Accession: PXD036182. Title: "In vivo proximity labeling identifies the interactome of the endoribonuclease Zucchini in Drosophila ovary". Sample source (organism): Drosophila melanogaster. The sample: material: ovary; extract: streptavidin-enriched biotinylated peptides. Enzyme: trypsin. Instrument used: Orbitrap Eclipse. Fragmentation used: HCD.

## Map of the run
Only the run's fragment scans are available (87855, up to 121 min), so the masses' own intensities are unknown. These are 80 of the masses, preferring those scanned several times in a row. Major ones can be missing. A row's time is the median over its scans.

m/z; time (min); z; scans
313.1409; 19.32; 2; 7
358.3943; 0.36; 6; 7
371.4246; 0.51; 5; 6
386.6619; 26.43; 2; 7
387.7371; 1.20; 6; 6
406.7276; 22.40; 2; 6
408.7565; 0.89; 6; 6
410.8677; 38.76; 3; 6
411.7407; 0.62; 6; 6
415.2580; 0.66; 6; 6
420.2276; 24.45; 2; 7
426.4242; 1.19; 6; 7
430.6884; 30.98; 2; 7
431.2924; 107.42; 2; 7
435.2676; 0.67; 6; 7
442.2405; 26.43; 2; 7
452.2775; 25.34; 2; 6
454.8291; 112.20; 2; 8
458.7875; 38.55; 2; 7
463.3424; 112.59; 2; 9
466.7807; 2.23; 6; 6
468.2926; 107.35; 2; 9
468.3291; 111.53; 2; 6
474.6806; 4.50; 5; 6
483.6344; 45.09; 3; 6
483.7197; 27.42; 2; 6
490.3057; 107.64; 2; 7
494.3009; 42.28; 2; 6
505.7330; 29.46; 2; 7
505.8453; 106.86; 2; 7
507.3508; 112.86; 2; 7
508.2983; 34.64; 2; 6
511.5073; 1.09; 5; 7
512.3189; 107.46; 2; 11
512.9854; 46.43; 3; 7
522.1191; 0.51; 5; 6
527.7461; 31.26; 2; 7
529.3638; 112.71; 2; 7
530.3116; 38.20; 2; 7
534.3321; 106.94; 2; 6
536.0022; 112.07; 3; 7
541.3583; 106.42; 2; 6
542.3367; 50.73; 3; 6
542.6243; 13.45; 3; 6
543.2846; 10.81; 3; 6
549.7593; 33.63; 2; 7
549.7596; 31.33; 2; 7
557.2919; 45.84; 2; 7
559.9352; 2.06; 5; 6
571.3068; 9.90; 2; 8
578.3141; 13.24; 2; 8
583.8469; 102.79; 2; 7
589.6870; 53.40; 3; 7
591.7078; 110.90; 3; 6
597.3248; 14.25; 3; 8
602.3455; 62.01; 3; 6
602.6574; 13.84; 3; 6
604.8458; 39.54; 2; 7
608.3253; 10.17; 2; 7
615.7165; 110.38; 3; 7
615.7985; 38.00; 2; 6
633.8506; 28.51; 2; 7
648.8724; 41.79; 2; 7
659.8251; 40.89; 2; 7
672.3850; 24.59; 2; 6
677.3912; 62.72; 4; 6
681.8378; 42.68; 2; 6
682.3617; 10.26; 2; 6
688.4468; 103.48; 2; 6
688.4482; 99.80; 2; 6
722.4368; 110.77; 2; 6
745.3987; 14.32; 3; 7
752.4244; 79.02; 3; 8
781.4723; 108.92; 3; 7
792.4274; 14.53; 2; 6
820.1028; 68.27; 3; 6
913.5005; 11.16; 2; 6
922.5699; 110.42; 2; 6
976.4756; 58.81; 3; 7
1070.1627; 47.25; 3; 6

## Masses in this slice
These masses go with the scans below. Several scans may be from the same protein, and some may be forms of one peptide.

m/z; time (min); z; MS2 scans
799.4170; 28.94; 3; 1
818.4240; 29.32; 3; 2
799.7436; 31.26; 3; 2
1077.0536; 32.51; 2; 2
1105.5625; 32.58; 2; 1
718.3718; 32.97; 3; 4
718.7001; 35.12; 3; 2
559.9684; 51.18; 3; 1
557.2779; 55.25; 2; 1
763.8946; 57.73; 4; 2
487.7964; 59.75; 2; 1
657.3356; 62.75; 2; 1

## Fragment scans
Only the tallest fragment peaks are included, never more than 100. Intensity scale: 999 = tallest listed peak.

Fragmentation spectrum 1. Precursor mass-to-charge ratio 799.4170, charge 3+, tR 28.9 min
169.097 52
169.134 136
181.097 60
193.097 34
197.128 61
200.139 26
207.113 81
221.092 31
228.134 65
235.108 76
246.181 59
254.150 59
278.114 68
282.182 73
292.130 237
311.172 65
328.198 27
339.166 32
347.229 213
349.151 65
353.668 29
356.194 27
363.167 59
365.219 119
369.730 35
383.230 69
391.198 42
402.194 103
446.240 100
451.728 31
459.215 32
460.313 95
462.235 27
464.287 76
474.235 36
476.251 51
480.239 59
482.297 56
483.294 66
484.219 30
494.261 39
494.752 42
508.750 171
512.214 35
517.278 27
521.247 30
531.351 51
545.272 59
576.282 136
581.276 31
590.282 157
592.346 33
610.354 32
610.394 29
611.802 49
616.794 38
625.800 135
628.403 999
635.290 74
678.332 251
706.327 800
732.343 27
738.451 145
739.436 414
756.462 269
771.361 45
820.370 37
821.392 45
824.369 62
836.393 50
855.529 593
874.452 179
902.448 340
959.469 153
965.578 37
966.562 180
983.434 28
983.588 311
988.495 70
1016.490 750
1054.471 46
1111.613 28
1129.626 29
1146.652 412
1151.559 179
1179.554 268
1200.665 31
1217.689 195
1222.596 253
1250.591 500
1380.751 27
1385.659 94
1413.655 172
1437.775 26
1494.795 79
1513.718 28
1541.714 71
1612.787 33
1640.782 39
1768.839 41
Candidate: SRGGYGGAPVGGYAYQVQPALTVK
Probability: 99%
Alternative assignments: none
Protein: Chorion protein S18 (Cp18, P07184)
Peak identities: internal AP at 169.097 | internal PV-CO at 169.134 | internal GY-CO at 193.097 | internal PV at 197.128 | internal QV-CO at 200.139 | internal YA-CO at 207.113 | internal GY at 221.092 | internal QV at 228.134 | internal YA at 235.108 | y2 at 246.181 | internal PVG at 254.150 | internal GGY at 278.114 | internal PAL at 282.182 | internal YQ at 292.130 | internal PVGG at 311.172 | y3 at 347.229 | internal YGGA at 349.151 | b8^2 at 353.668 | internal QVQ at 356.194 | internal AYQ at 363.167 | y7-H2O^2 at 369.730 | internal PALT at 383.230 | internal YQV at 391.198 | b9^2 at 402.194 | b10^2 at 451.728 | y4 at 460.313 | internal AYQV at 462.235 | internal PVGGY at 474.235 | b11^2 at 480.239 | internal PALTV at 482.297 | y9-H2O^2 at 483.294 | b12^2 at 508.750 | b5 at 521.247 | y5 at 531.351 | internal PVGGYA at 545.272 | b13-H2O^2 at 581.276 | b13^2 at 590.282 | y6-H2O at 610.394 | b14-H2O^2 at 616.794 | b14^2 at 625.800 | y6 at 628.403 | b7 at 635.290 | a8 at 678.332 | b8 at 706.327 | y7-H2O at 738.451 | y7-NH3 at 739.436 | y7 at 756.462 | b16^2 at 771.361 | y8 at 855.529 | a10 at 874.452 | b10 at 902.448 | b11 at 959.469 | y9-H2O at 965.578 | y9-NH3 at 966.562 | y9 at 983.588 | a12 at 988.495 | b12 at 1016.490 | y10-NH3 at 1129.626 | y10 at 1146.652 | a13 at 1151.559 | b13 at 1179.554 | y11-NH3 at 1200.665 | y11 at 1217.689 | a14 at 1222.596 | b14 at 1250.591 | y12 at 1380.751 | a15 at 1385.659 | b15 at 1413.655 | y13 at 1437.775 | y14 at 1494.795 | a16 at 1513.718 | b16 at 1541.714 | a17 at 1612.787 | b17 at 1640.782 | b18 at 1768.839

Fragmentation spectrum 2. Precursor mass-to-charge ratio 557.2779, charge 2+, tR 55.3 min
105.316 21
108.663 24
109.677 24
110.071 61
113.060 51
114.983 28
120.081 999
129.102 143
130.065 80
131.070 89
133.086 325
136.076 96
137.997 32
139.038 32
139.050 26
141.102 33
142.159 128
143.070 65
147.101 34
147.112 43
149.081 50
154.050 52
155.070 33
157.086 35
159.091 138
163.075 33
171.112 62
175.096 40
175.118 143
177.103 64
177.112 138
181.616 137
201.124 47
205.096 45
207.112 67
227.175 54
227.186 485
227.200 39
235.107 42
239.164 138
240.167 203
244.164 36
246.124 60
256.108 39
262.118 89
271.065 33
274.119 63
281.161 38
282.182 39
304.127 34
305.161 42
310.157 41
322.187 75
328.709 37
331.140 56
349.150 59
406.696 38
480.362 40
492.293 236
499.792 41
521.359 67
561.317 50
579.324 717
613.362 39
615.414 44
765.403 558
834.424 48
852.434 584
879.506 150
Candidate: GGFSWSGIFR
Probability: 99%
Alternative assignments: none
Protein: Emei (emei, Q9VTF5)
Peak identities: imm F at 120.081 | imm W at 159.091 | internal GI at 171.112 | y1 at 175.118 | internal GF-CO at 177.103 | internal GF at 205.096 | internal FS-CO at 207.112 | internal FS at 235.107 | internal SW-CO at 246.124 | internal SW-H2O at 256.108 | b3 at 262.118 | internal SW at 274.119 | y5-H2O^2 at 281.161 | y2-NH3 at 305.161 | y2 at 322.187 | b4-H2O at 331.140 | b4 at 349.150 | y4 at 492.293 | y5-H2O at 561.317 | y5 at 579.324 | y6 at 765.403 | y7-H2O at 834.424 | y7 at 852.434

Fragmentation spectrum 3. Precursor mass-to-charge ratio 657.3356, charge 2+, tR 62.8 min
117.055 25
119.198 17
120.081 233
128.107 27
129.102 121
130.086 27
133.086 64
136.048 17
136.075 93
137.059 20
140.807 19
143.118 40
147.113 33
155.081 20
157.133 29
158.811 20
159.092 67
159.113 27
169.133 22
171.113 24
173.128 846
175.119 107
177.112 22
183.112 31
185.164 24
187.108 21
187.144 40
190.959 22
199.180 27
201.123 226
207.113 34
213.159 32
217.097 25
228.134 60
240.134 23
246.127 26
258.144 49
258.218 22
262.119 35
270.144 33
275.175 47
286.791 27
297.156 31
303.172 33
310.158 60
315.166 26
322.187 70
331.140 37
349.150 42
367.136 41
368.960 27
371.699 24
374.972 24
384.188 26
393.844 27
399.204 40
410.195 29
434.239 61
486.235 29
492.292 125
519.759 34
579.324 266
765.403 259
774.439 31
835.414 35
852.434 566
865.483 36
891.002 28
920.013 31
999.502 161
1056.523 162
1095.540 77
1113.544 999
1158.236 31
Relative to scan 2, this peptide measures about 200.12 Da heavier. Recurring here: that scan's y1, y2, y4, y5, y6 and y7.
Candidate: SLGGFSWSGIFR
Probability: 99%
Alternative assignments: none
Protein: Emei (emei, Q9VTF5)
Peak identities: imm F at 120.081 | internal LG-CO at 143.118 | imm W at 159.092 | internal LG at 171.113 | a2 at 173.128 | y1 at 175.119 | b2-H2O at 183.112 | b2 at 201.123 | internal LGG at 228.134 | b3-H2O at 240.134 | b3 at 258.144 | internal GGF at 262.119 | b4-H2O at 297.156 | b4 at 315.166 | y2 at 322.187 | internal WSG at 331.140 | internal GGFS at 349.150 | y4 at 492.292 | y9-H2O^2 at 519.759 | y5 at 579.324 | y6 at 765.403 | y7-NH3 at 835.414 | y7 at 852.434 | y8 at 999.502 | y9 at 1056.523 | y10-H2O at 1095.540 | y10 at 1113.544

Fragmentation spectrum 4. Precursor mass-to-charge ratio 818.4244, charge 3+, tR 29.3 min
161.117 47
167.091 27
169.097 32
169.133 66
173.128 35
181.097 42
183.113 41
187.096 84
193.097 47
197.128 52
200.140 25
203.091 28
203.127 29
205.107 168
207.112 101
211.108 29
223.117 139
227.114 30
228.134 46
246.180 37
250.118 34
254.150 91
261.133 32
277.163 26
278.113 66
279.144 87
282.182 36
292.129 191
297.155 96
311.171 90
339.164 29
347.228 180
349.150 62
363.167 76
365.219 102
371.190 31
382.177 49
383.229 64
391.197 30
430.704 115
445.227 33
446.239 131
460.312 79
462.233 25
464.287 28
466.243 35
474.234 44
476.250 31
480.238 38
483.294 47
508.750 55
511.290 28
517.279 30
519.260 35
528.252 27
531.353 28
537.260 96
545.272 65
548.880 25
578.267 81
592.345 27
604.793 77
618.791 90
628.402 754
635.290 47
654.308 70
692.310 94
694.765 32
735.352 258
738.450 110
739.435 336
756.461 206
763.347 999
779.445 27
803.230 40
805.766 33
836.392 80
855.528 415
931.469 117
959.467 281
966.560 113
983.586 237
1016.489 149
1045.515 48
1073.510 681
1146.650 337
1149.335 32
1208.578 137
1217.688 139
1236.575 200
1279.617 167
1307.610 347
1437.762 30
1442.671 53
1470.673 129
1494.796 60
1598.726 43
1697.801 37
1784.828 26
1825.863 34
Compared with scan 1, this peptide measures about 57.02 Da heavier. The peaks in common include that scan's y6, y7, y8, y9, y10, y11, y13 and y14. Moved by the same mass, divided by the ion's charge: scan 1's b5 to 578.267, b7 to 692.310, b8 to 763.347, b8^2 to 382.177, b9^2 to 430.704.
Candidate: [Carbamidomethyl]-SRGGYGGAPVGGYAYQVQPALTVK
Probability: 55%
Alternative assignments: something else [45%]
Protein: Chorion protein S18 (Cp18, P07184), if the peptide is right
Peak identities: internal AP at 169.097 | internal PV-CO at 169.133 | internal PV at 197.128 | internal QV-CO at 200.140 | internal QV at 228.134 | y2 at 246.180 | internal PVG at 254.150 | internal GGY at 278.113 | internal PAL at 282.182 | internal YQ at 292.129 | internal QPA at 297.155 | internal PVGG at 311.171 | y3 at 347.228 | internal YGGA at 349.150 | internal AYQ at 363.167 | b8^2 at 382.177 | internal PALT at 383.229 | internal YQV at 391.197 | b9^2 at 430.704 | y4 at 460.312 | internal AYQV at 462.233 | internal PVGGY at 474.234 | b10^2 at 480.238 | y9-H2O^2 at 483.294 | b11^2 at 508.750 | b12-H2O^2 at 528.252 | y5 at 531.353 | b12^2 at 537.260 | internal PVGGYA at 545.272 | b5 at 578.267 | b13^2 at 618.791 | y6 at 628.402 | b6 at 635.290 | b14^2 at 654.308 | b7 at 692.310 | a8 at 735.352 | y7-H2O at 738.450 | y7-NH3 at 739.435 | y7 at 756.461 | b8 at 763.347 | y8 at 855.528 | a10 at 931.469 | b10 at 959.467 | y9-NH3 at 966.560 | y9 at 983.586 | b11 at 1016.489 | b21-NH3^2 at 1045.515 | b12 at 1073.510 | y10 at 1146.650 | a13 at 1208.578 | y11 at 1217.688 | b13 at 1236.575 | a14 at 1279.617 | b14 at 1307.610 | y13 at 1437.762 | a15 at 1442.671 | b15 at 1470.673 | y14 at 1494.796 | b16 at 1598.726 | b17 at 1697.801 | b18 at 1825.863

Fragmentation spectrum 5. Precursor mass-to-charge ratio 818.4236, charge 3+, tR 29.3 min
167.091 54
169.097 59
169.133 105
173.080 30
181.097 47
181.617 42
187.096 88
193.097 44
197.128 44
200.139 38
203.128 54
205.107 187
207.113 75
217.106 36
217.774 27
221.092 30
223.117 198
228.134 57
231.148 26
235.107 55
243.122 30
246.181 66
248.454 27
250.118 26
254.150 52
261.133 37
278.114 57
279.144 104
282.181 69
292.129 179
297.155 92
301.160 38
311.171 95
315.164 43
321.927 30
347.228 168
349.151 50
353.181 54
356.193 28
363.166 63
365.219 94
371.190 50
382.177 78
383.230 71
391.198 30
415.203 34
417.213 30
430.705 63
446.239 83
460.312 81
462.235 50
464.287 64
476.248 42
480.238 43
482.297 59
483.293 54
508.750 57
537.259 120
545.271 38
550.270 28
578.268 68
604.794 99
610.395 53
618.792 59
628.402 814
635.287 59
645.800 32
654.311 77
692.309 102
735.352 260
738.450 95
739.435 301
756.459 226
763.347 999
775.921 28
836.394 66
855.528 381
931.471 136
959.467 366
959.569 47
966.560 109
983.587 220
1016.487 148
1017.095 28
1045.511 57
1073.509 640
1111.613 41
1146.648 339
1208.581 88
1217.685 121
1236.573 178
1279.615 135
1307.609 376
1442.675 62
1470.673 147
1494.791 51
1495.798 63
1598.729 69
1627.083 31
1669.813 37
Compared with scan 1, this peptide measures about 57.02 Da heavier. Recurring here: that scan's y4, y6, y7, y8, y9, y10, y11 and y14. Moved by the same mass, divided by the ion's charge: scan 1's b5 to 578.268, b7 to 692.309, b8 to 763.347, b8^2 to 382.177, b9^2 to 430.705.
Candidate: [Carbamidomethyl]-SRGGYGGAPVGGYAYQVQPALTVK
Probability: 65%
Alternative assignments: something else [35%]
Protein: Chorion protein S18 (Cp18, P07184), if the peptide is right
Peak identities: internal AP at 169.097 | internal PV-CO at 169.133 | internal GY-CO at 193.097 | internal PV at 197.128 | internal QV-CO at 200.139 | internal YA-CO at 207.113 | internal GY at 221.092 | internal QV at 228.134 | internal YA at 235.107 | y2 at 246.181 | internal PVG at 254.150 | internal GGY at 278.114 | internal PAL at 282.181 | internal YQ at 292.129 | internal QPA at 297.155 | b2 at 301.160 | internal PVGG at 311.171 | y3 at 347.228 | internal YGGA at 349.151 | internal QVQ at 356.193 | internal AYQ at 363.166 | b8^2 at 382.177 | internal PALT at 383.230 | internal YQV at 391.198 | b4 at 415.203 | b9^2 at 430.705 | y4 at 460.312 | internal AYQV at 462.235 | b10^2 at 480.238 | internal PALTV at 482.297 | y9-H2O^2 at 483.293 | b11^2 at 508.750 | b12^2 at 537.259 | internal PVGGYA at 545.271 | a5 at 550.270 | b5 at 578.268 | y6-H2O at 610.395 | b13^2 at 618.792 | y6 at 628.402 | b6 at 635.287 | b14-NH3^2 at 645.800 | b14^2 at 654.311 | b7 at 692.309 | a8 at 735.352 | y7-H2O at 738.450 | y7-NH3 at 739.435 | y7 at 756.459 | b8 at 763.347 | y8 at 855.528 | a10 at 931.471 | b10 at 959.467 | y9-NH3 at 966.560 | y9 at 983.587 | b11 at 1016.487 | b21-NH3^2 at 1045.511 | b12 at 1073.509 | y10 at 1146.648 | a13 at 1208.581 | y11 at 1217.685 | b13 at 1236.573 | a14 at 1279.615 | b14 at 1307.609 | a15 at 1442.675 | b15 at 1470.673 | y14 at 1494.791 | y14 iso1 at 1495.798 | b16 at 1598.729

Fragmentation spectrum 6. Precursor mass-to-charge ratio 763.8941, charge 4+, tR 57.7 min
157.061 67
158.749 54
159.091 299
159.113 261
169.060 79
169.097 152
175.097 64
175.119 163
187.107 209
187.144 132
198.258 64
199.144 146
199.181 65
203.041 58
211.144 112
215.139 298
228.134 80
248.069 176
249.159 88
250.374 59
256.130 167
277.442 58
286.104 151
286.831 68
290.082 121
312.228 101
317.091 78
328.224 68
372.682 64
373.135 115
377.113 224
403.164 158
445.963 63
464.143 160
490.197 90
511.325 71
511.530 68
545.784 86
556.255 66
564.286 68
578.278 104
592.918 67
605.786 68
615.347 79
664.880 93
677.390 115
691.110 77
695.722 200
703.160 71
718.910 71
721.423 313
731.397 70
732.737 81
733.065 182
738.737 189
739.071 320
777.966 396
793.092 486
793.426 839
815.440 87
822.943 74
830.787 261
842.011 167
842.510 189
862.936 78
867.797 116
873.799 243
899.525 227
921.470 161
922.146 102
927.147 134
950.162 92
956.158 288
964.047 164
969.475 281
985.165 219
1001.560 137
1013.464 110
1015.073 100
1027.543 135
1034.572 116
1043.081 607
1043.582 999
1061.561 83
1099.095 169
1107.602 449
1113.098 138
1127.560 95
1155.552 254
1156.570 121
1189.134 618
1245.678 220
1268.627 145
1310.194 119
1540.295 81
Candidate: VSSC[Carbamidomethyl]ELYEGTEDKLLVVQFRAPWVAR
Probability: 99%
Alternative assignments: none
Protein: Proteasome assembly chaperone 2 (Dmel\CG12321, Q9VEC2)
Peak identities: imm W at 159.091 | a2 at 159.113 | b2-H2O at 169.097 | y1 at 175.119 | b2 at 187.107 | internal VV at 199.144 | internal VQ at 228.134 | internal SC[Carbamidomethyl] at 248.069 | b3-H2O at 256.130 | internal C[Carbamidomethyl]E at 290.082 | internal LVV at 312.228 | internal SC[Carbamidomethyl]E at 377.113 | internal C[Carbamidomethyl]EL at 403.164 | internal SSC[Carbamidomethyl]E at 464.143 | internal SC[Carbamidomethyl]EL at 490.197 | y10^2 at 615.347 | y11^2 at 664.880 | y18^3 at 695.722 | y12^2 at 721.423 | y19^3 at 738.737 | y19^3 iso1 at 739.071 | y13^2 at 777.966 | y20^3 at 793.092 | y20^3 iso1 at 793.426 | y21^3 at 830.787 | y14^2 at 842.011 | y14^2 iso1 at 842.510 | y22^3 at 873.799 | y15^2 at 899.525 | y23^3 at 927.147 | y24^3 at 956.158 | y16^2 at 964.047 | y25^3 at 985.165 | y18-NH3^2 at 1034.572 | y18^2 at 1043.081 | y18^2 iso1 at 1043.582 | y19-NH3^2 at 1099.095 | y19^2 at 1107.602 | y20^2 at 1189.134 | y21^2 at 1245.678 | y22^2 at 1310.194

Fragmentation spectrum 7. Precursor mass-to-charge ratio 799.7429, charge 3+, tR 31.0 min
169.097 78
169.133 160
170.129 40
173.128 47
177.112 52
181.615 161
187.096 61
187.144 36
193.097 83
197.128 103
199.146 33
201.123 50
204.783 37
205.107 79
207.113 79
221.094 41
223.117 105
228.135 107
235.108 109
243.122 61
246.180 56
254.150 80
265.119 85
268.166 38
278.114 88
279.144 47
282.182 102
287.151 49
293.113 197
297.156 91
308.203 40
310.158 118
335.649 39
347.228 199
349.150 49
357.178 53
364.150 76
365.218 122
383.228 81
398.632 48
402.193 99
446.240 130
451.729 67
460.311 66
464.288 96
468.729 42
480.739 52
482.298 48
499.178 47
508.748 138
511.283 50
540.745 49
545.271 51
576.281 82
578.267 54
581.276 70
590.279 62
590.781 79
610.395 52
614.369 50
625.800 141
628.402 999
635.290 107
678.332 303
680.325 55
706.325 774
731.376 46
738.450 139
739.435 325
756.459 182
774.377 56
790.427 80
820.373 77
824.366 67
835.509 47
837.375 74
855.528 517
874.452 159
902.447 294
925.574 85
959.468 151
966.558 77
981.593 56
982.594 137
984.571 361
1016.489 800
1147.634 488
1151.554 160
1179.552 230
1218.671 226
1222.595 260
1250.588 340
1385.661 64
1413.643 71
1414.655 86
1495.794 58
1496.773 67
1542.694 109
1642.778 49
Against scan 1, the neutral mass is about 0.98 Da heavier. The peaks in common include that scan's b14^2, b15, y2, y3, y4, y6, y7 and y8. Moved by the same mass: scan 1's b16 to 1542.694, y9 to 984.571, y10 to 1147.634, y11 to 1218.671.
Candidate: SRGGYGGAPVGGYAYQ[Deamidated]VQPALTVK
Probability: 99%
Alternative assignments: none
Protein: Chorion protein S18 (Cp18, P07184)
Peak identities: internal AP at 169.097 | internal PV-CO at 169.133 | internal TV-CO at 173.128 | internal GY-CO at 193.097 | internal PV at 197.128 | internal TV at 201.123 | internal YA-CO at 207.113 | internal GY at 221.094 | internal VQ at 228.135 | internal YA at 235.108 | y2 at 246.180 | internal PVG at 254.150 | internal YQ[Deamidated]-CO at 265.119 | internal APV at 268.166 | internal GGY at 278.114 | internal PAL at 282.182 | internal YQ[Deamidated] at 293.113 | internal QPA at 297.156 | y3 at 347.228 | internal YGGA at 349.150 | internal Q[Deamidated]VQ at 357.178 | internal AYQ[Deamidated] at 364.150 | internal PALT at 383.228 | b9^2 at 402.193 | b10^2 at 451.729 | y4 at 460.311 | internal PALTV at 482.298 | b12^2 at 508.748 | internal PVGGYA at 545.271 | b6 at 578.267 | b13-H2O^2 at 581.276 | b13^2 at 590.279 | b13^2 iso1 at 590.781 | y6-H2O at 610.395 | b14^2 at 625.800 | y6 at 628.402 | b7 at 635.290 | a8 at 678.332 | b8 at 706.325 | y7-H2O at 738.450 | y7-NH3 at 739.435 | y7 at 756.459 | y8 at 855.528 | a10 at 874.452 | b10 at 902.447 | b11 at 959.468 | y9-H2O at 966.558 | y9 at 984.571 | b12 at 1016.489 | y10 at 1147.634 | a13 at 1151.554 | b13 at 1179.552 | y11 at 1218.671 | a14 at 1222.595 | b14 at 1250.588 | a15 at 1385.661 | b15 at 1413.643 | b15 iso1 at 1414.655 | b16 at 1542.694

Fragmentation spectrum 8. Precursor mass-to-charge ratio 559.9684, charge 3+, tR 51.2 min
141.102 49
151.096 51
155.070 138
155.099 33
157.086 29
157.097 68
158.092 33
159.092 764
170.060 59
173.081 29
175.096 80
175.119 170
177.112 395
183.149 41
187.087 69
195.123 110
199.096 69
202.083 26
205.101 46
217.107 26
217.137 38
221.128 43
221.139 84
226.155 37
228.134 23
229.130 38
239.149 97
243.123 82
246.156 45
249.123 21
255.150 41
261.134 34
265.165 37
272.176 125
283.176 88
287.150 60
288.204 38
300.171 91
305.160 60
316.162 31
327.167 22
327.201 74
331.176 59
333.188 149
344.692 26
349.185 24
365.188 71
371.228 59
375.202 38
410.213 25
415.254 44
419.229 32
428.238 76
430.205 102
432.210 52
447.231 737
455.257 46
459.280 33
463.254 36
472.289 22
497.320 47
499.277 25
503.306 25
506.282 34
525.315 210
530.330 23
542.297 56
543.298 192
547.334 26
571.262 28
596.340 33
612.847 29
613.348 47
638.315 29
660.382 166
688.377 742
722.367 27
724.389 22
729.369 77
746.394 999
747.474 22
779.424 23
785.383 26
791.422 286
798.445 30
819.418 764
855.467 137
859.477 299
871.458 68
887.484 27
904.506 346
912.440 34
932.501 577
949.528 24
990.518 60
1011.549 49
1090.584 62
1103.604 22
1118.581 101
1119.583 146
Candidate: RPLSAYMLWLNSAR
Probability: 99%
Alternative assignments: none
Protein: High mobility group protein D (HmgD, Q05783)
Peak identities: y1-NH3 at 158.092 | imm W at 159.092 | y1 at 175.119 | internal NS at 202.083 | internal LN at 228.134 | y2-NH3 at 229.130 | y2 at 246.156 | internal LW-CO at 272.176 | internal LW at 300.171 | y3-NH3 at 316.162 | y3 at 333.188 | b6^2 at 344.692 | y6-NH3^2 at 365.188 | b7^2 at 410.213 | y4-NH3 at 430.205 | y4 at 447.231 | a5 at 497.320 | b5 at 525.315 | a6 at 660.382 | b6 at 688.377 | y6-NH3 at 729.369 | y6 at 746.394 | a7 at 791.422 | b7 at 819.418 | y7 at 859.477 | a8 at 904.506 | b8 at 932.501 | y8 at 990.518 | a9 at 1090.584 | b9 at 1118.581

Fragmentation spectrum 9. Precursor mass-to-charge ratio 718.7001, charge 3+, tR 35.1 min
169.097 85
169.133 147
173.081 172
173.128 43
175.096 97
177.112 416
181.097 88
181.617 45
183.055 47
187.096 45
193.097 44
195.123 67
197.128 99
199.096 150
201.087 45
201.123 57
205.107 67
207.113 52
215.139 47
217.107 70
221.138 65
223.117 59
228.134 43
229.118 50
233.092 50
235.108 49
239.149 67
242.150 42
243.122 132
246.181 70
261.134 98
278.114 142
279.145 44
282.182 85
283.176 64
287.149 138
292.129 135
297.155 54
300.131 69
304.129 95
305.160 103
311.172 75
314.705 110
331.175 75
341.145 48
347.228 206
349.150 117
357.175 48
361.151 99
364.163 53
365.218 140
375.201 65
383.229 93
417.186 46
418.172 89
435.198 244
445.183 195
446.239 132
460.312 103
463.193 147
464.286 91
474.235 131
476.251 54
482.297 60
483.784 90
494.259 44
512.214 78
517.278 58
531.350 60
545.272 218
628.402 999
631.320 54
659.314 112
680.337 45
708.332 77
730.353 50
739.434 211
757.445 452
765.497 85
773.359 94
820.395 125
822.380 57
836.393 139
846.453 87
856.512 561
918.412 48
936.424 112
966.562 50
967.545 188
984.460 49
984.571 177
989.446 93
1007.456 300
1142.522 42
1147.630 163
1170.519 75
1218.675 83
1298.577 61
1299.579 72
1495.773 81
Relative to scan 7, this peptide measures about 243.13 Da lighter. Recurring here: that scan's y2, y3, y4, y6, y9, y10 and y11. Shifted by that mass: scan 7's b8 to 463.193 (b6 here), b10 to 659.314 (b8 here), b12 to 773.359 (b10 here), b13 to 936.424 (b11 here), b14 to 1007.456 (b12 here).
Candidate: GGYGGAPVGGYAYQVQ[Deamidated]PALTVK
Probability: 99%
Alternative assignments: none
Protein: Chorion protein S18 (Cp18, P07184)
Peak identities: internal AP at 169.097 | internal PV-CO at 169.133 | internal TV-CO at 173.128 | internal PV at 197.128 | internal TV at 201.123 | internal YA-CO at 207.113 | internal LT at 215.139 | internal QV at 228.134 | internal VQ[Deamidated] at 229.118 | internal YA at 235.108 | y2 at 246.181 | b3 at 278.114 | internal PAL at 282.182 | internal YQ at 292.129 | internal PVGG at 311.172 | y6^2 at 314.705 | y3 at 347.228 | internal YGGA at 349.150 | internal QVQ[Deamidated] at 357.175 | internal PALT at 383.229 | a6 at 435.198 | b6-H2O at 445.183 | y4 at 460.312 | b6 at 463.193 | internal PVGGY at 474.235 | internal PALTV at 482.297 | y9-H2O^2 at 483.784 | y5 at 531.350 | internal PVGGYA at 545.272 | y6 at 628.402 | a8 at 631.320 | b8 at 659.314 | y7-H2O at 739.434 | y7 at 757.445 | b10 at 773.359 | y16^2 at 846.453 | y8 at 856.512 | b11-H2O at 918.412 | b11 at 936.424 | y9-H2O at 966.562 | y9-NH3 at 967.545 | y9 at 984.571 | b12-H2O at 989.446 | b12 at 1007.456 | a13 at 1142.522 | y10 at 1147.630 | b13 at 1170.519 | y11 at 1218.675 | b14 at 1298.577 | b14 iso1 at 1299.579 | y14 at 1495.773

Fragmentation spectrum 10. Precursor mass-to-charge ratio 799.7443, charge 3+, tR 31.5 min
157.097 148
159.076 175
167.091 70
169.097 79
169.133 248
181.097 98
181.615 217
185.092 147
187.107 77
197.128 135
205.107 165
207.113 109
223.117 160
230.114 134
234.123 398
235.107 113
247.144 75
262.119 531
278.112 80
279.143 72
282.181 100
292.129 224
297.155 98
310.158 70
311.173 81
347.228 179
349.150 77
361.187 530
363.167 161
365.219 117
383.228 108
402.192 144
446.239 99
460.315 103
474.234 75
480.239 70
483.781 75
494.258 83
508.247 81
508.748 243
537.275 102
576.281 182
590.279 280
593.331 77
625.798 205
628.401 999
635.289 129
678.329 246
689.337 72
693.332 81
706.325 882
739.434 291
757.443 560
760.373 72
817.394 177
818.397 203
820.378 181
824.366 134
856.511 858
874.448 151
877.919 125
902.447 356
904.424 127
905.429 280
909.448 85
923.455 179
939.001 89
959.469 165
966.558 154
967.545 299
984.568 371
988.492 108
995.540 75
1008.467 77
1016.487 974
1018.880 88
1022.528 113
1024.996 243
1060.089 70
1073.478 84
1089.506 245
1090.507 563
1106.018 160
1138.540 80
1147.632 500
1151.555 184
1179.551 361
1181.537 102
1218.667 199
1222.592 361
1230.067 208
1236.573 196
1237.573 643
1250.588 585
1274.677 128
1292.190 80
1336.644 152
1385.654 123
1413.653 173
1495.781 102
Same precursor as scan 7 and at about the same time. A modification may sit on another residue here, which would move the fragments between the two sites. Shared peaks include scan 7's b14^2, b15, y3, y4, y6, y9, y10 and y11.
Candidate: SRGGYGGAPVGGYAYQVQ[Deamidated]PALTVK
Probability: 99%
Alternative assignments: none
Protein: Chorion protein S18 (Cp18, P07184)
Peak identities: internal VG at 157.097 | internal AP at 169.097 | internal PV-CO at 169.133 | internal PV at 197.128 | internal YA-CO at 207.113 | internal YA at 235.107 | internal GGY at 278.112 | internal PAL at 282.181 | internal YQ at 292.129 | internal PVGG at 311.173 | y3 at 347.228 | internal YGGA at 349.150 | internal AYQ at 363.167 | internal PALT at 383.228 | b9^2 at 402.192 | y4 at 460.315 | internal PVGGY at 474.234 | b11^2 at 480.239 | y9-H2O^2 at 483.781 | b12^2 at 508.748 | b13^2 at 590.279 | b14^2 at 625.798 | y6 at 628.401 | b7 at 635.289 | a8 at 678.329 | b8 at 706.325 | y7-H2O at 739.434 | y7 at 757.443 | y8 at 856.511 | a10 at 874.448 | b10 at 902.447 | b11 at 959.469 | y9-H2O at 966.558 | y9-NH3 at 967.545 | y9 at 984.568 | a12 at 988.492 | b12 at 1016.487 | y10 at 1147.632 | a13 at 1151.555 | b13 at 1179.551 | y11 at 1218.667 | a14 at 1222.592 | b14 at 1250.588 | a15 at 1385.654 | b15 at 1413.653 | y14 at 1495.781

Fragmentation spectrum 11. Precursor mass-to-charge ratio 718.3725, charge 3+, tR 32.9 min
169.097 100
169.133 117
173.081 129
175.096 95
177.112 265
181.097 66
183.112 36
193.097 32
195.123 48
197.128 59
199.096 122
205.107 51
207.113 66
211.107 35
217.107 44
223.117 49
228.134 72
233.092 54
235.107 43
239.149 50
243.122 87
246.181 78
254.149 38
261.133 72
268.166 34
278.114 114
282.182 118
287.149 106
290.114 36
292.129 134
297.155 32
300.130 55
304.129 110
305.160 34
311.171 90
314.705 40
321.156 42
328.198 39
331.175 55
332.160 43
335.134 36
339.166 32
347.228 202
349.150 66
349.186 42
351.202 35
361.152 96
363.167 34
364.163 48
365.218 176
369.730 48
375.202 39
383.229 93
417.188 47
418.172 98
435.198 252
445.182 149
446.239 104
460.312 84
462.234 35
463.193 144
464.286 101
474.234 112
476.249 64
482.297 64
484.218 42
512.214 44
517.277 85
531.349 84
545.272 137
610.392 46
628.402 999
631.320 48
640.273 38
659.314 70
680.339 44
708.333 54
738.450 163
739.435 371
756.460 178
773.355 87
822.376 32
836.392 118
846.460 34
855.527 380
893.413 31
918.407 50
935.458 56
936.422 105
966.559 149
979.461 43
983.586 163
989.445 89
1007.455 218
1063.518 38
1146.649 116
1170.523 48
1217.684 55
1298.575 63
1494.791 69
Against scan 9, this peptide measures about 0.98 Da lighter. Recurring here: that scan's b13, b14, y2, y3, y4, y5, y6 and y6^2. Shifted by that mass: scan 9's y7 to 756.460, y8 to 855.527, y9 to 983.586, y10 to 1146.649, y11 to 1217.684.
Candidate: GGYGGAPVGGYAYQVQPALTVK
Probability: 99%
Alternative assignments: none
Protein: Chorion protein S18 (Cp18, P07184)
Peak identities: internal AP at 169.097 | internal PV-CO at 169.133 | internal PV at 197.128 | internal YA-CO at 207.113 | internal QV at 228.134 | internal YA at 235.107 | y2 at 246.181 | internal PVG at 254.149 | internal APV at 268.166 | b3 at 278.114 | internal PAL at 282.182 | internal YQ at 292.129 | internal QPA at 297.155 | internal PVGG at 311.171 | y6^2 at 314.705 | b4 at 335.134 | y3 at 347.228 | internal YGGA at 349.150 | internal AYQ at 363.167 | y7-H2O^2 at 369.730 | internal PALT at 383.229 | a6 at 435.198 | b6-H2O at 445.182 | y4 at 460.312 | internal AYQV at 462.234 | b6 at 463.193 | internal PVGGY at 474.234 | internal PALTV at 482.297 | y5 at 531.349 | internal PVGGYA at 545.272 | y6-H2O at 610.392 | y6 at 628.402 | a8 at 631.320 | b8 at 659.314 | y7-H2O at 738.450 | y7-NH3 at 739.435 | y7 at 756.460 | b10 at 773.355 | y8 at 855.527 | b11-H2O at 918.407 | b11 at 936.422 | y9-NH3 at 966.559 | a12 at 979.461 | y9 at 983.586 | b12-H2O at 989.445 | b12 at 1007.455 | y10 at 1146.649 | b13 at 1170.523 | y11 at 1217.684 | b14 at 1298.575 | y14 at 1494.791

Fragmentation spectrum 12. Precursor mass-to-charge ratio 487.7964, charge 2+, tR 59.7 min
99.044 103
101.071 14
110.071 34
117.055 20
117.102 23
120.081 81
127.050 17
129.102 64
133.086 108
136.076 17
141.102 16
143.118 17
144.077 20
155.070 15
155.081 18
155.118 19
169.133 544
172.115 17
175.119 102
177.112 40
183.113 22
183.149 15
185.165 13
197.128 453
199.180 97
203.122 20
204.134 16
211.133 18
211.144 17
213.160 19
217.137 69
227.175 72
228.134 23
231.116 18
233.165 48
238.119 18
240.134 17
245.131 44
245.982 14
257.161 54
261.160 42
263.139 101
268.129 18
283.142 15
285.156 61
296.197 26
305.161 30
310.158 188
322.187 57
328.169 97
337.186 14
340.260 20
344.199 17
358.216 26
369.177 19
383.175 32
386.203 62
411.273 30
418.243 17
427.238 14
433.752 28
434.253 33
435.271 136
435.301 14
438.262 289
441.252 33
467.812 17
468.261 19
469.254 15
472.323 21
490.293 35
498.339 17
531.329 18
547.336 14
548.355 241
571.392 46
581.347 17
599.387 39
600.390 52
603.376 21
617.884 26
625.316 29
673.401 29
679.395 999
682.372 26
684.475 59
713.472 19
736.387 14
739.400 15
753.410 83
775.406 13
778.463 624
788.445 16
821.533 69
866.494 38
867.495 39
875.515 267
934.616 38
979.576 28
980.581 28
Candidate: VPVMLLFR
Probability: 99%
Alternative assignments: none
Protein: Proteasome assembly chaperone 2 (Dmel\CG12321, Q9VEC2)
Peak identities: imm F at 120.081 | a2 at 169.133 | y1 at 175.119 | b2 at 197.128 | internal LL-CO at 199.180 | internal VM-CO at 203.122 | internal ML-CO at 217.137 | internal LL at 227.175 | internal VM at 231.116 | internal LF-CO at 233.165 | internal ML at 245.131 | internal LF at 261.160 | b3 at 296.197 | y2-NH3 at 305.161 | y2 at 322.187 | internal PVM at 328.169 | internal VML at 344.199 | internal MLL at 358.216 | y3-NH3 at 418.243 | b4 at 427.238 | y3 at 435.271 | y7^2 at 438.262 | internal PVML at 441.252 | y4-NH3 at 531.329 | y4 at 548.355 | y5 at 679.395 | y6 at 778.463 | y7 at 875.515
Likely also present: VQGGSVLHLVLALR [z=3] - b2 at 228.134 | b3 at 285.156 | y4 at 472.323 | y5 at 571.392 | y6 at 684.475 | y7 at 821.533 | y8 at 934.616

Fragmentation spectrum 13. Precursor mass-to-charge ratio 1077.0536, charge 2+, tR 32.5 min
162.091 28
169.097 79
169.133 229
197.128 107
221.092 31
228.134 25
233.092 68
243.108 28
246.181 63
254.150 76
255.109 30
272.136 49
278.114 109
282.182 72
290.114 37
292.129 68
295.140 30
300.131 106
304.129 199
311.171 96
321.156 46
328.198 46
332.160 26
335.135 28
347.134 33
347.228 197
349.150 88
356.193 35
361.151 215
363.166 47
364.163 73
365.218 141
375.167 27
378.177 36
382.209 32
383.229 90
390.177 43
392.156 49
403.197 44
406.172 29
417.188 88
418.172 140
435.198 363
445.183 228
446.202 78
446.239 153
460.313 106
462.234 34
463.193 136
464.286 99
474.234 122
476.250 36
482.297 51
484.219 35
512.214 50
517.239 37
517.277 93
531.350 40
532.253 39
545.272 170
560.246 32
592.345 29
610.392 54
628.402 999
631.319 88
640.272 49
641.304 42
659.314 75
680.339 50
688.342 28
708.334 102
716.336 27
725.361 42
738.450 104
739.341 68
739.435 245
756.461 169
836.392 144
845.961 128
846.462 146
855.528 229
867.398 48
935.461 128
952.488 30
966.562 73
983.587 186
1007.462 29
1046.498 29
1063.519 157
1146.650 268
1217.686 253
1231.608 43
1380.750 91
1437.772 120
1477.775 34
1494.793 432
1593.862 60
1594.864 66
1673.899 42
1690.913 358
Same neutral mass as scan 11, at another charge and at about the same time. Shared peaks include scan 11's y5, y6, y7, y8, y9, y10, y11 and y14.
Candidate: GGYGGAPVGGYAYQVQPALTVK
Probability: 99%
Alternative assignments: none
Protein: Chorion protein S18 (Cp18, P07184)
Peak identities: internal AP at 169.097 | internal PV-CO at 169.133 | internal PV at 197.128 | internal GY at 221.092 | internal QV at 228.134 | y2 at 246.181 | internal PVG at 254.150 | b3 at 278.114 | internal PAL at 282.182 | internal YQ at 292.129 | internal PVGG at 311.171 | b4 at 335.135 | y3 at 347.228 | internal YGGA at 349.150 | internal QVQ at 356.193 | internal AYQ at 363.166 | a5 at 364.163 | internal PALT at 383.229 | b5 at 392.156 | a6 at 435.198 | b6-H2O at 445.183 | y4 at 460.313 | internal AYQV at 462.234 | b6 at 463.193 | internal PVGGY at 474.234 | internal PALTV at 482.297 | y5 at 531.350 | a7 at 532.253 | internal PVGGYA at 545.272 | b7 at 560.246 | y6-H2O at 610.392 | y6 at 628.402 | a8 at 631.319 | b8-H2O at 641.304 | b8 at 659.314 | a9 at 688.342 | b9 at 716.336 | y7-H2O at 738.450 | y7-NH3 at 739.435 | y7 at 756.461 | y16^2 at 845.961 | y16^2 iso1 at 846.462 | y8 at 855.528 | y9-NH3 at 966.562 | y9 at 983.587 | b12 at 1007.462 | y10 at 1146.650 | y11 at 1217.686 | y12 at 1380.750 | y13 at 1437.772 | y14-NH3 at 1477.775 | y14 at 1494.793 | y15 at 1593.862 | y15 iso1 at 1594.864 | y16-NH3 at 1673.899 | y16 at 1690.913

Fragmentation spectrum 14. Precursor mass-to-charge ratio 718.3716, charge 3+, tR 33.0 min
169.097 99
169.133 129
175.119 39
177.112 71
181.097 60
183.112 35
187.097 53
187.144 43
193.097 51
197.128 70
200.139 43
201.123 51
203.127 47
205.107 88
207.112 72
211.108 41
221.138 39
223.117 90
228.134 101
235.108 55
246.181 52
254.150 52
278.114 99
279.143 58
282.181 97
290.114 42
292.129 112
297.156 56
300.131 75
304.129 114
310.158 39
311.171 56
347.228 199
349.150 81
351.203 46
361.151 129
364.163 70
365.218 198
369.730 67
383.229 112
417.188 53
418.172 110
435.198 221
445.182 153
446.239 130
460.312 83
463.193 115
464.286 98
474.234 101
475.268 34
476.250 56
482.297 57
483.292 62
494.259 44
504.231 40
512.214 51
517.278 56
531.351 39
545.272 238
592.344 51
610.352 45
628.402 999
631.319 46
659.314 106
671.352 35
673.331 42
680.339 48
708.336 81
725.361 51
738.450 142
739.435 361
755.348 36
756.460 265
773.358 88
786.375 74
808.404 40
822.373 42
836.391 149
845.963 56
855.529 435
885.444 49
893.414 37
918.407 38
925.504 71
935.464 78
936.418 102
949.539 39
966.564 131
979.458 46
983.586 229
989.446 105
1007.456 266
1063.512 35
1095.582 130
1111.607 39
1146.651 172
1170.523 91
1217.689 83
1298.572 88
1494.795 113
The same neutral mass as scan 13, at another charge. Recurring here: scan 13's y6, y7, y8, y9, y10, y11, y14 and y16^2.
Candidate: GGYGGAPVGGYAYQVQPALTVK
Probability: 99%
Alternative assignments: none
Protein: Chorion protein S18 (Cp18, P07184)
Peak identities: internal AP at 169.097 | internal PV-CO at 169.133 | internal TV-H2O at 183.112 | internal PV at 197.128 | internal QV-CO at 200.139 | internal TV at 201.123 | internal YA-CO at 207.112 | internal QV at 228.134 | internal YA at 235.108 | y2 at 246.181 | internal PVG at 254.150 | b3 at 278.114 | internal PAL at 282.181 | internal YQ at 292.129 | internal QPA at 297.156 | internal PVGG at 311.171 | y3 at 347.228 | internal YGGA at 349.150 | y7-H2O^2 at 369.730 | internal PALT at 383.229 | a6 at 435.198 | b6-H2O at 445.182 | y4 at 460.312 | b6 at 463.193 | internal PVGGY at 474.234 | internal PALTV at 482.297 | y9-H2O^2 at 483.292 | y5 at 531.351 | internal PVGGYA at 545.272 | y6 at 628.402 | a8 at 631.319 | b8 at 659.314 | y7-H2O at 738.450 | y7-NH3 at 739.435 | b10-H2O at 755.348 | y7 at 756.460 | b10 at 773.358 | y16^2 at 845.963 | y8 at 855.529 | b11-H2O at 918.407 | b11 at 936.418 | y9-NH3 at 966.564 | a12 at 979.458 | y9 at 983.586 | b12-H2O at 989.446 | b12 at 1007.456 | y10 at 1146.651 | b13 at 1170.523 | y11 at 1217.689 | b14 at 1298.572 | y14 at 1494.795

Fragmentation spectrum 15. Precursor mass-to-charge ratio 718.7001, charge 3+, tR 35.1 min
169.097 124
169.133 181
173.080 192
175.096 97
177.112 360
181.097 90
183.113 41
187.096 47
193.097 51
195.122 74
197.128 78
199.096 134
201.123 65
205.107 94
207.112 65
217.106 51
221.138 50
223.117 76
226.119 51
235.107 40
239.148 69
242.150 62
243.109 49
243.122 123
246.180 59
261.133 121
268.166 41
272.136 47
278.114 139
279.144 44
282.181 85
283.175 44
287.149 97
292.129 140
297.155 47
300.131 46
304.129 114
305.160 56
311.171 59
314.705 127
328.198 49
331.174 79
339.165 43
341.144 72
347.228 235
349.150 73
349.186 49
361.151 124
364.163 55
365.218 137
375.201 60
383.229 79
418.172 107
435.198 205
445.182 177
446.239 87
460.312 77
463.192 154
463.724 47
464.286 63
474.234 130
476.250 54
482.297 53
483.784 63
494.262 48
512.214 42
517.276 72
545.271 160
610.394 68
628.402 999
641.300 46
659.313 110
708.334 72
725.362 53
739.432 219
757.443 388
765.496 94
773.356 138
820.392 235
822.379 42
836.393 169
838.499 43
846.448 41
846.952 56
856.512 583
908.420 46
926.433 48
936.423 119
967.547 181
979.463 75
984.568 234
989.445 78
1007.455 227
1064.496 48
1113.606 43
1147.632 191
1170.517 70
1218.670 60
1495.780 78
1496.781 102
The same precursor as scan 9 and at about the same time. Shared peaks include scan 9's y6^2, y7, y8, y9, y10, y11, y14 and y16^2.
Candidate: GGYGGAPVGGYAYQVQ[Deamidated]PALTVK
Probability: 99%
Alternative assignments: none
Protein: Chorion protein S18 (Cp18, P07184)
Peak identities: internal AP at 169.097 | internal PV-CO at 169.133 | internal TV-H2O at 183.113 | internal PV at 197.128 | internal TV at 201.123 | internal YA-CO at 207.112 | internal GAP at 226.119 | internal YA at 235.107 | y2 at 246.180 | internal APV at 268.166 | b3 at 278.114 | internal PAL at 282.181 | internal YQ at 292.129 | internal PVGG at 311.171 | y6^2 at 314.705 | y3 at 347.228 | internal YGGA at 349.150 | internal PALT at 383.229 | a6 at 435.198 | b6-H2O at 445.182 | y4 at 460.312 | b6 at 463.192 | internal PVGGY at 474.234 | internal PALTV at 482.297 | y9-H2O^2 at 483.784 | internal PVGGYA at 545.271 | y6-H2O at 610.394 | y6 at 628.402 | b8-H2O at 641.300 | b8 at 659.313 | y7-H2O at 739.432 | y7 at 757.443 | b10 at 773.356 | y8-H2O at 838.499 | y16^2 at 846.448 | y16^2 iso1 at 846.952 | y8 at 856.512 | a11 at 908.420 | b11 at 936.423 | y9-NH3 at 967.547 | a12 at 979.463 | y9 at 984.568 | b12-H2O at 989.445 | b12 at 1007.455 | y10 at 1147.632 | b13 at 1170.517 | y11 at 1218.670 | y14 at 1495.780 | y14 iso1 at 1496.781

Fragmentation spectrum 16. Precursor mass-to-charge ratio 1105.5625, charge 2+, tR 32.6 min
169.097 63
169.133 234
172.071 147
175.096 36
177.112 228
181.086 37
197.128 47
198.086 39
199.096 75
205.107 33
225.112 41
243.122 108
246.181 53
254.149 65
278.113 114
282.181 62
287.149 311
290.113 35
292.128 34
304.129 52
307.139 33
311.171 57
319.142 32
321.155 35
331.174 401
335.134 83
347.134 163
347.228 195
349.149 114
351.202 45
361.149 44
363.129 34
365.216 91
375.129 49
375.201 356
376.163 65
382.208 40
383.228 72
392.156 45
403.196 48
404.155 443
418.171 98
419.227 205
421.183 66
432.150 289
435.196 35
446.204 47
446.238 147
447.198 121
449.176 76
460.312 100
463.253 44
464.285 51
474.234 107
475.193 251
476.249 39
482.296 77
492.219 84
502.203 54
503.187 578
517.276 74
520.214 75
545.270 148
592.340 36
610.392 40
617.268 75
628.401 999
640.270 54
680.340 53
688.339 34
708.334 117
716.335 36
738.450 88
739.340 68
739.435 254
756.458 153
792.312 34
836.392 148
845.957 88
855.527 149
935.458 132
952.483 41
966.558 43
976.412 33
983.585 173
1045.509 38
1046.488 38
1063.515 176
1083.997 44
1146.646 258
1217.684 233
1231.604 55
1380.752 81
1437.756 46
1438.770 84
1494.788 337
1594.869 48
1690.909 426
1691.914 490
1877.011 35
Candidate: [Carbamidomethyl]-GGYGGAPVGGYAYQVQPALTVK
Probability: 40%
Alternative assignments: something else [60%]
Protein: Chorion protein S18 (Cp18, P07184), if the peptide is right
Peak identities: b2 at 172.071 | y2 at 246.181 | internal PVG at 254.149 | internal GYG at 278.113 | internal PAL at 282.181 | internal GYA at 292.128 | a3 at 307.139 | internal PVGG at 311.171 | b3 at 335.134 | y3 at 347.228 | internal YGGA at 349.149 | internal PALT at 383.228 | b4 at 392.156 | a5 at 421.183 | b5 at 449.176 | y4 at 460.312 | internal PVGGY at 474.234 | internal PALTV at 482.296 | a6 at 492.219 | b6-H2O at 502.203 | b6 at 520.214 | internal PVGGYA at 545.270 | y6-H2O at 610.392 | b7 at 617.268 | y6 at 628.401 | a8 at 688.339 | b8 at 716.335 | y7-H2O at 738.450 | y7-NH3 at 739.435 | y7 at 756.458 | y16^2 at 845.957 | y8 at 855.527 | y9-NH3 at 966.558 | y9 at 983.585 | y10 at 1146.646 | y11 at 1217.684 | y12 at 1380.752 | y13 at 1437.756 | y14 at 1494.788 | y16 at 1690.909 | y16 iso1 at 1691.914

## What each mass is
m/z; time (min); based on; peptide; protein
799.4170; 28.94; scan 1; SRGGYGGAPVGGYAYQVQPALTVK; Cp18
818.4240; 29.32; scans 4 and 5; [Carbamidomethyl]-SRGGYGGAPVGGYAYQVQPALTVK (uncertain); Cp18, if the peptide is right
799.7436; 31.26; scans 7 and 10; SRGGYGGAPVGGYAYQ[Deamidated]VQPALTVK; Cp18
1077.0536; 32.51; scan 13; GGYGGAPVGGYAYQVQPALTVK; Cp18
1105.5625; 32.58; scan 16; [Carbamidomethyl]-GGYGGAPVGGYAYQVQPALTVK (only a guess); Cp18, if the peptide is right
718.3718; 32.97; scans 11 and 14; GGYGGAPVGGYAYQVQPALTVK; Cp18
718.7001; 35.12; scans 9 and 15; GGYGGAPVGGYAYQVQ[Deamidated]PALTVK; Cp18
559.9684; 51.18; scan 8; RPLSAYMLWLNSAR; HmgD
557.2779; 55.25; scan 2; GGFSWSGIFR; emei
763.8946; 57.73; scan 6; VSSC[Carbamidomethyl]ELYEGTEDKLLVVQFRAPWVAR; Proteasome assembly chaperone 2 (Q9VEC2)
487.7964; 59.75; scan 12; VPVMLLFR; Proteasome assembly chaperone 2 (Q9VEC2)
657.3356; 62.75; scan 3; SLGGFSWSGIFR; emei

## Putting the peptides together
- Scans 1, 7, 9, 10, 11, 13, 14 and 15: 2 peptides of Chorion protein S18 (Cp18, P07184). These scans cover residues 23-46 of its 172 residues. Scans 4, 5 and 16 may belong here too.
- Scans 2 and 3: 2 peptides of Emei (emei, Q9VTF5). These scans cover residues 400-411 of its 496 residues.
- Scans 6 and 12: 2 peptides of Proteasome assembly chaperone 2 (Dmel\CG12321, Q9VEC2). These scans cover residues 70-95 and 183-190 of its 247 residues.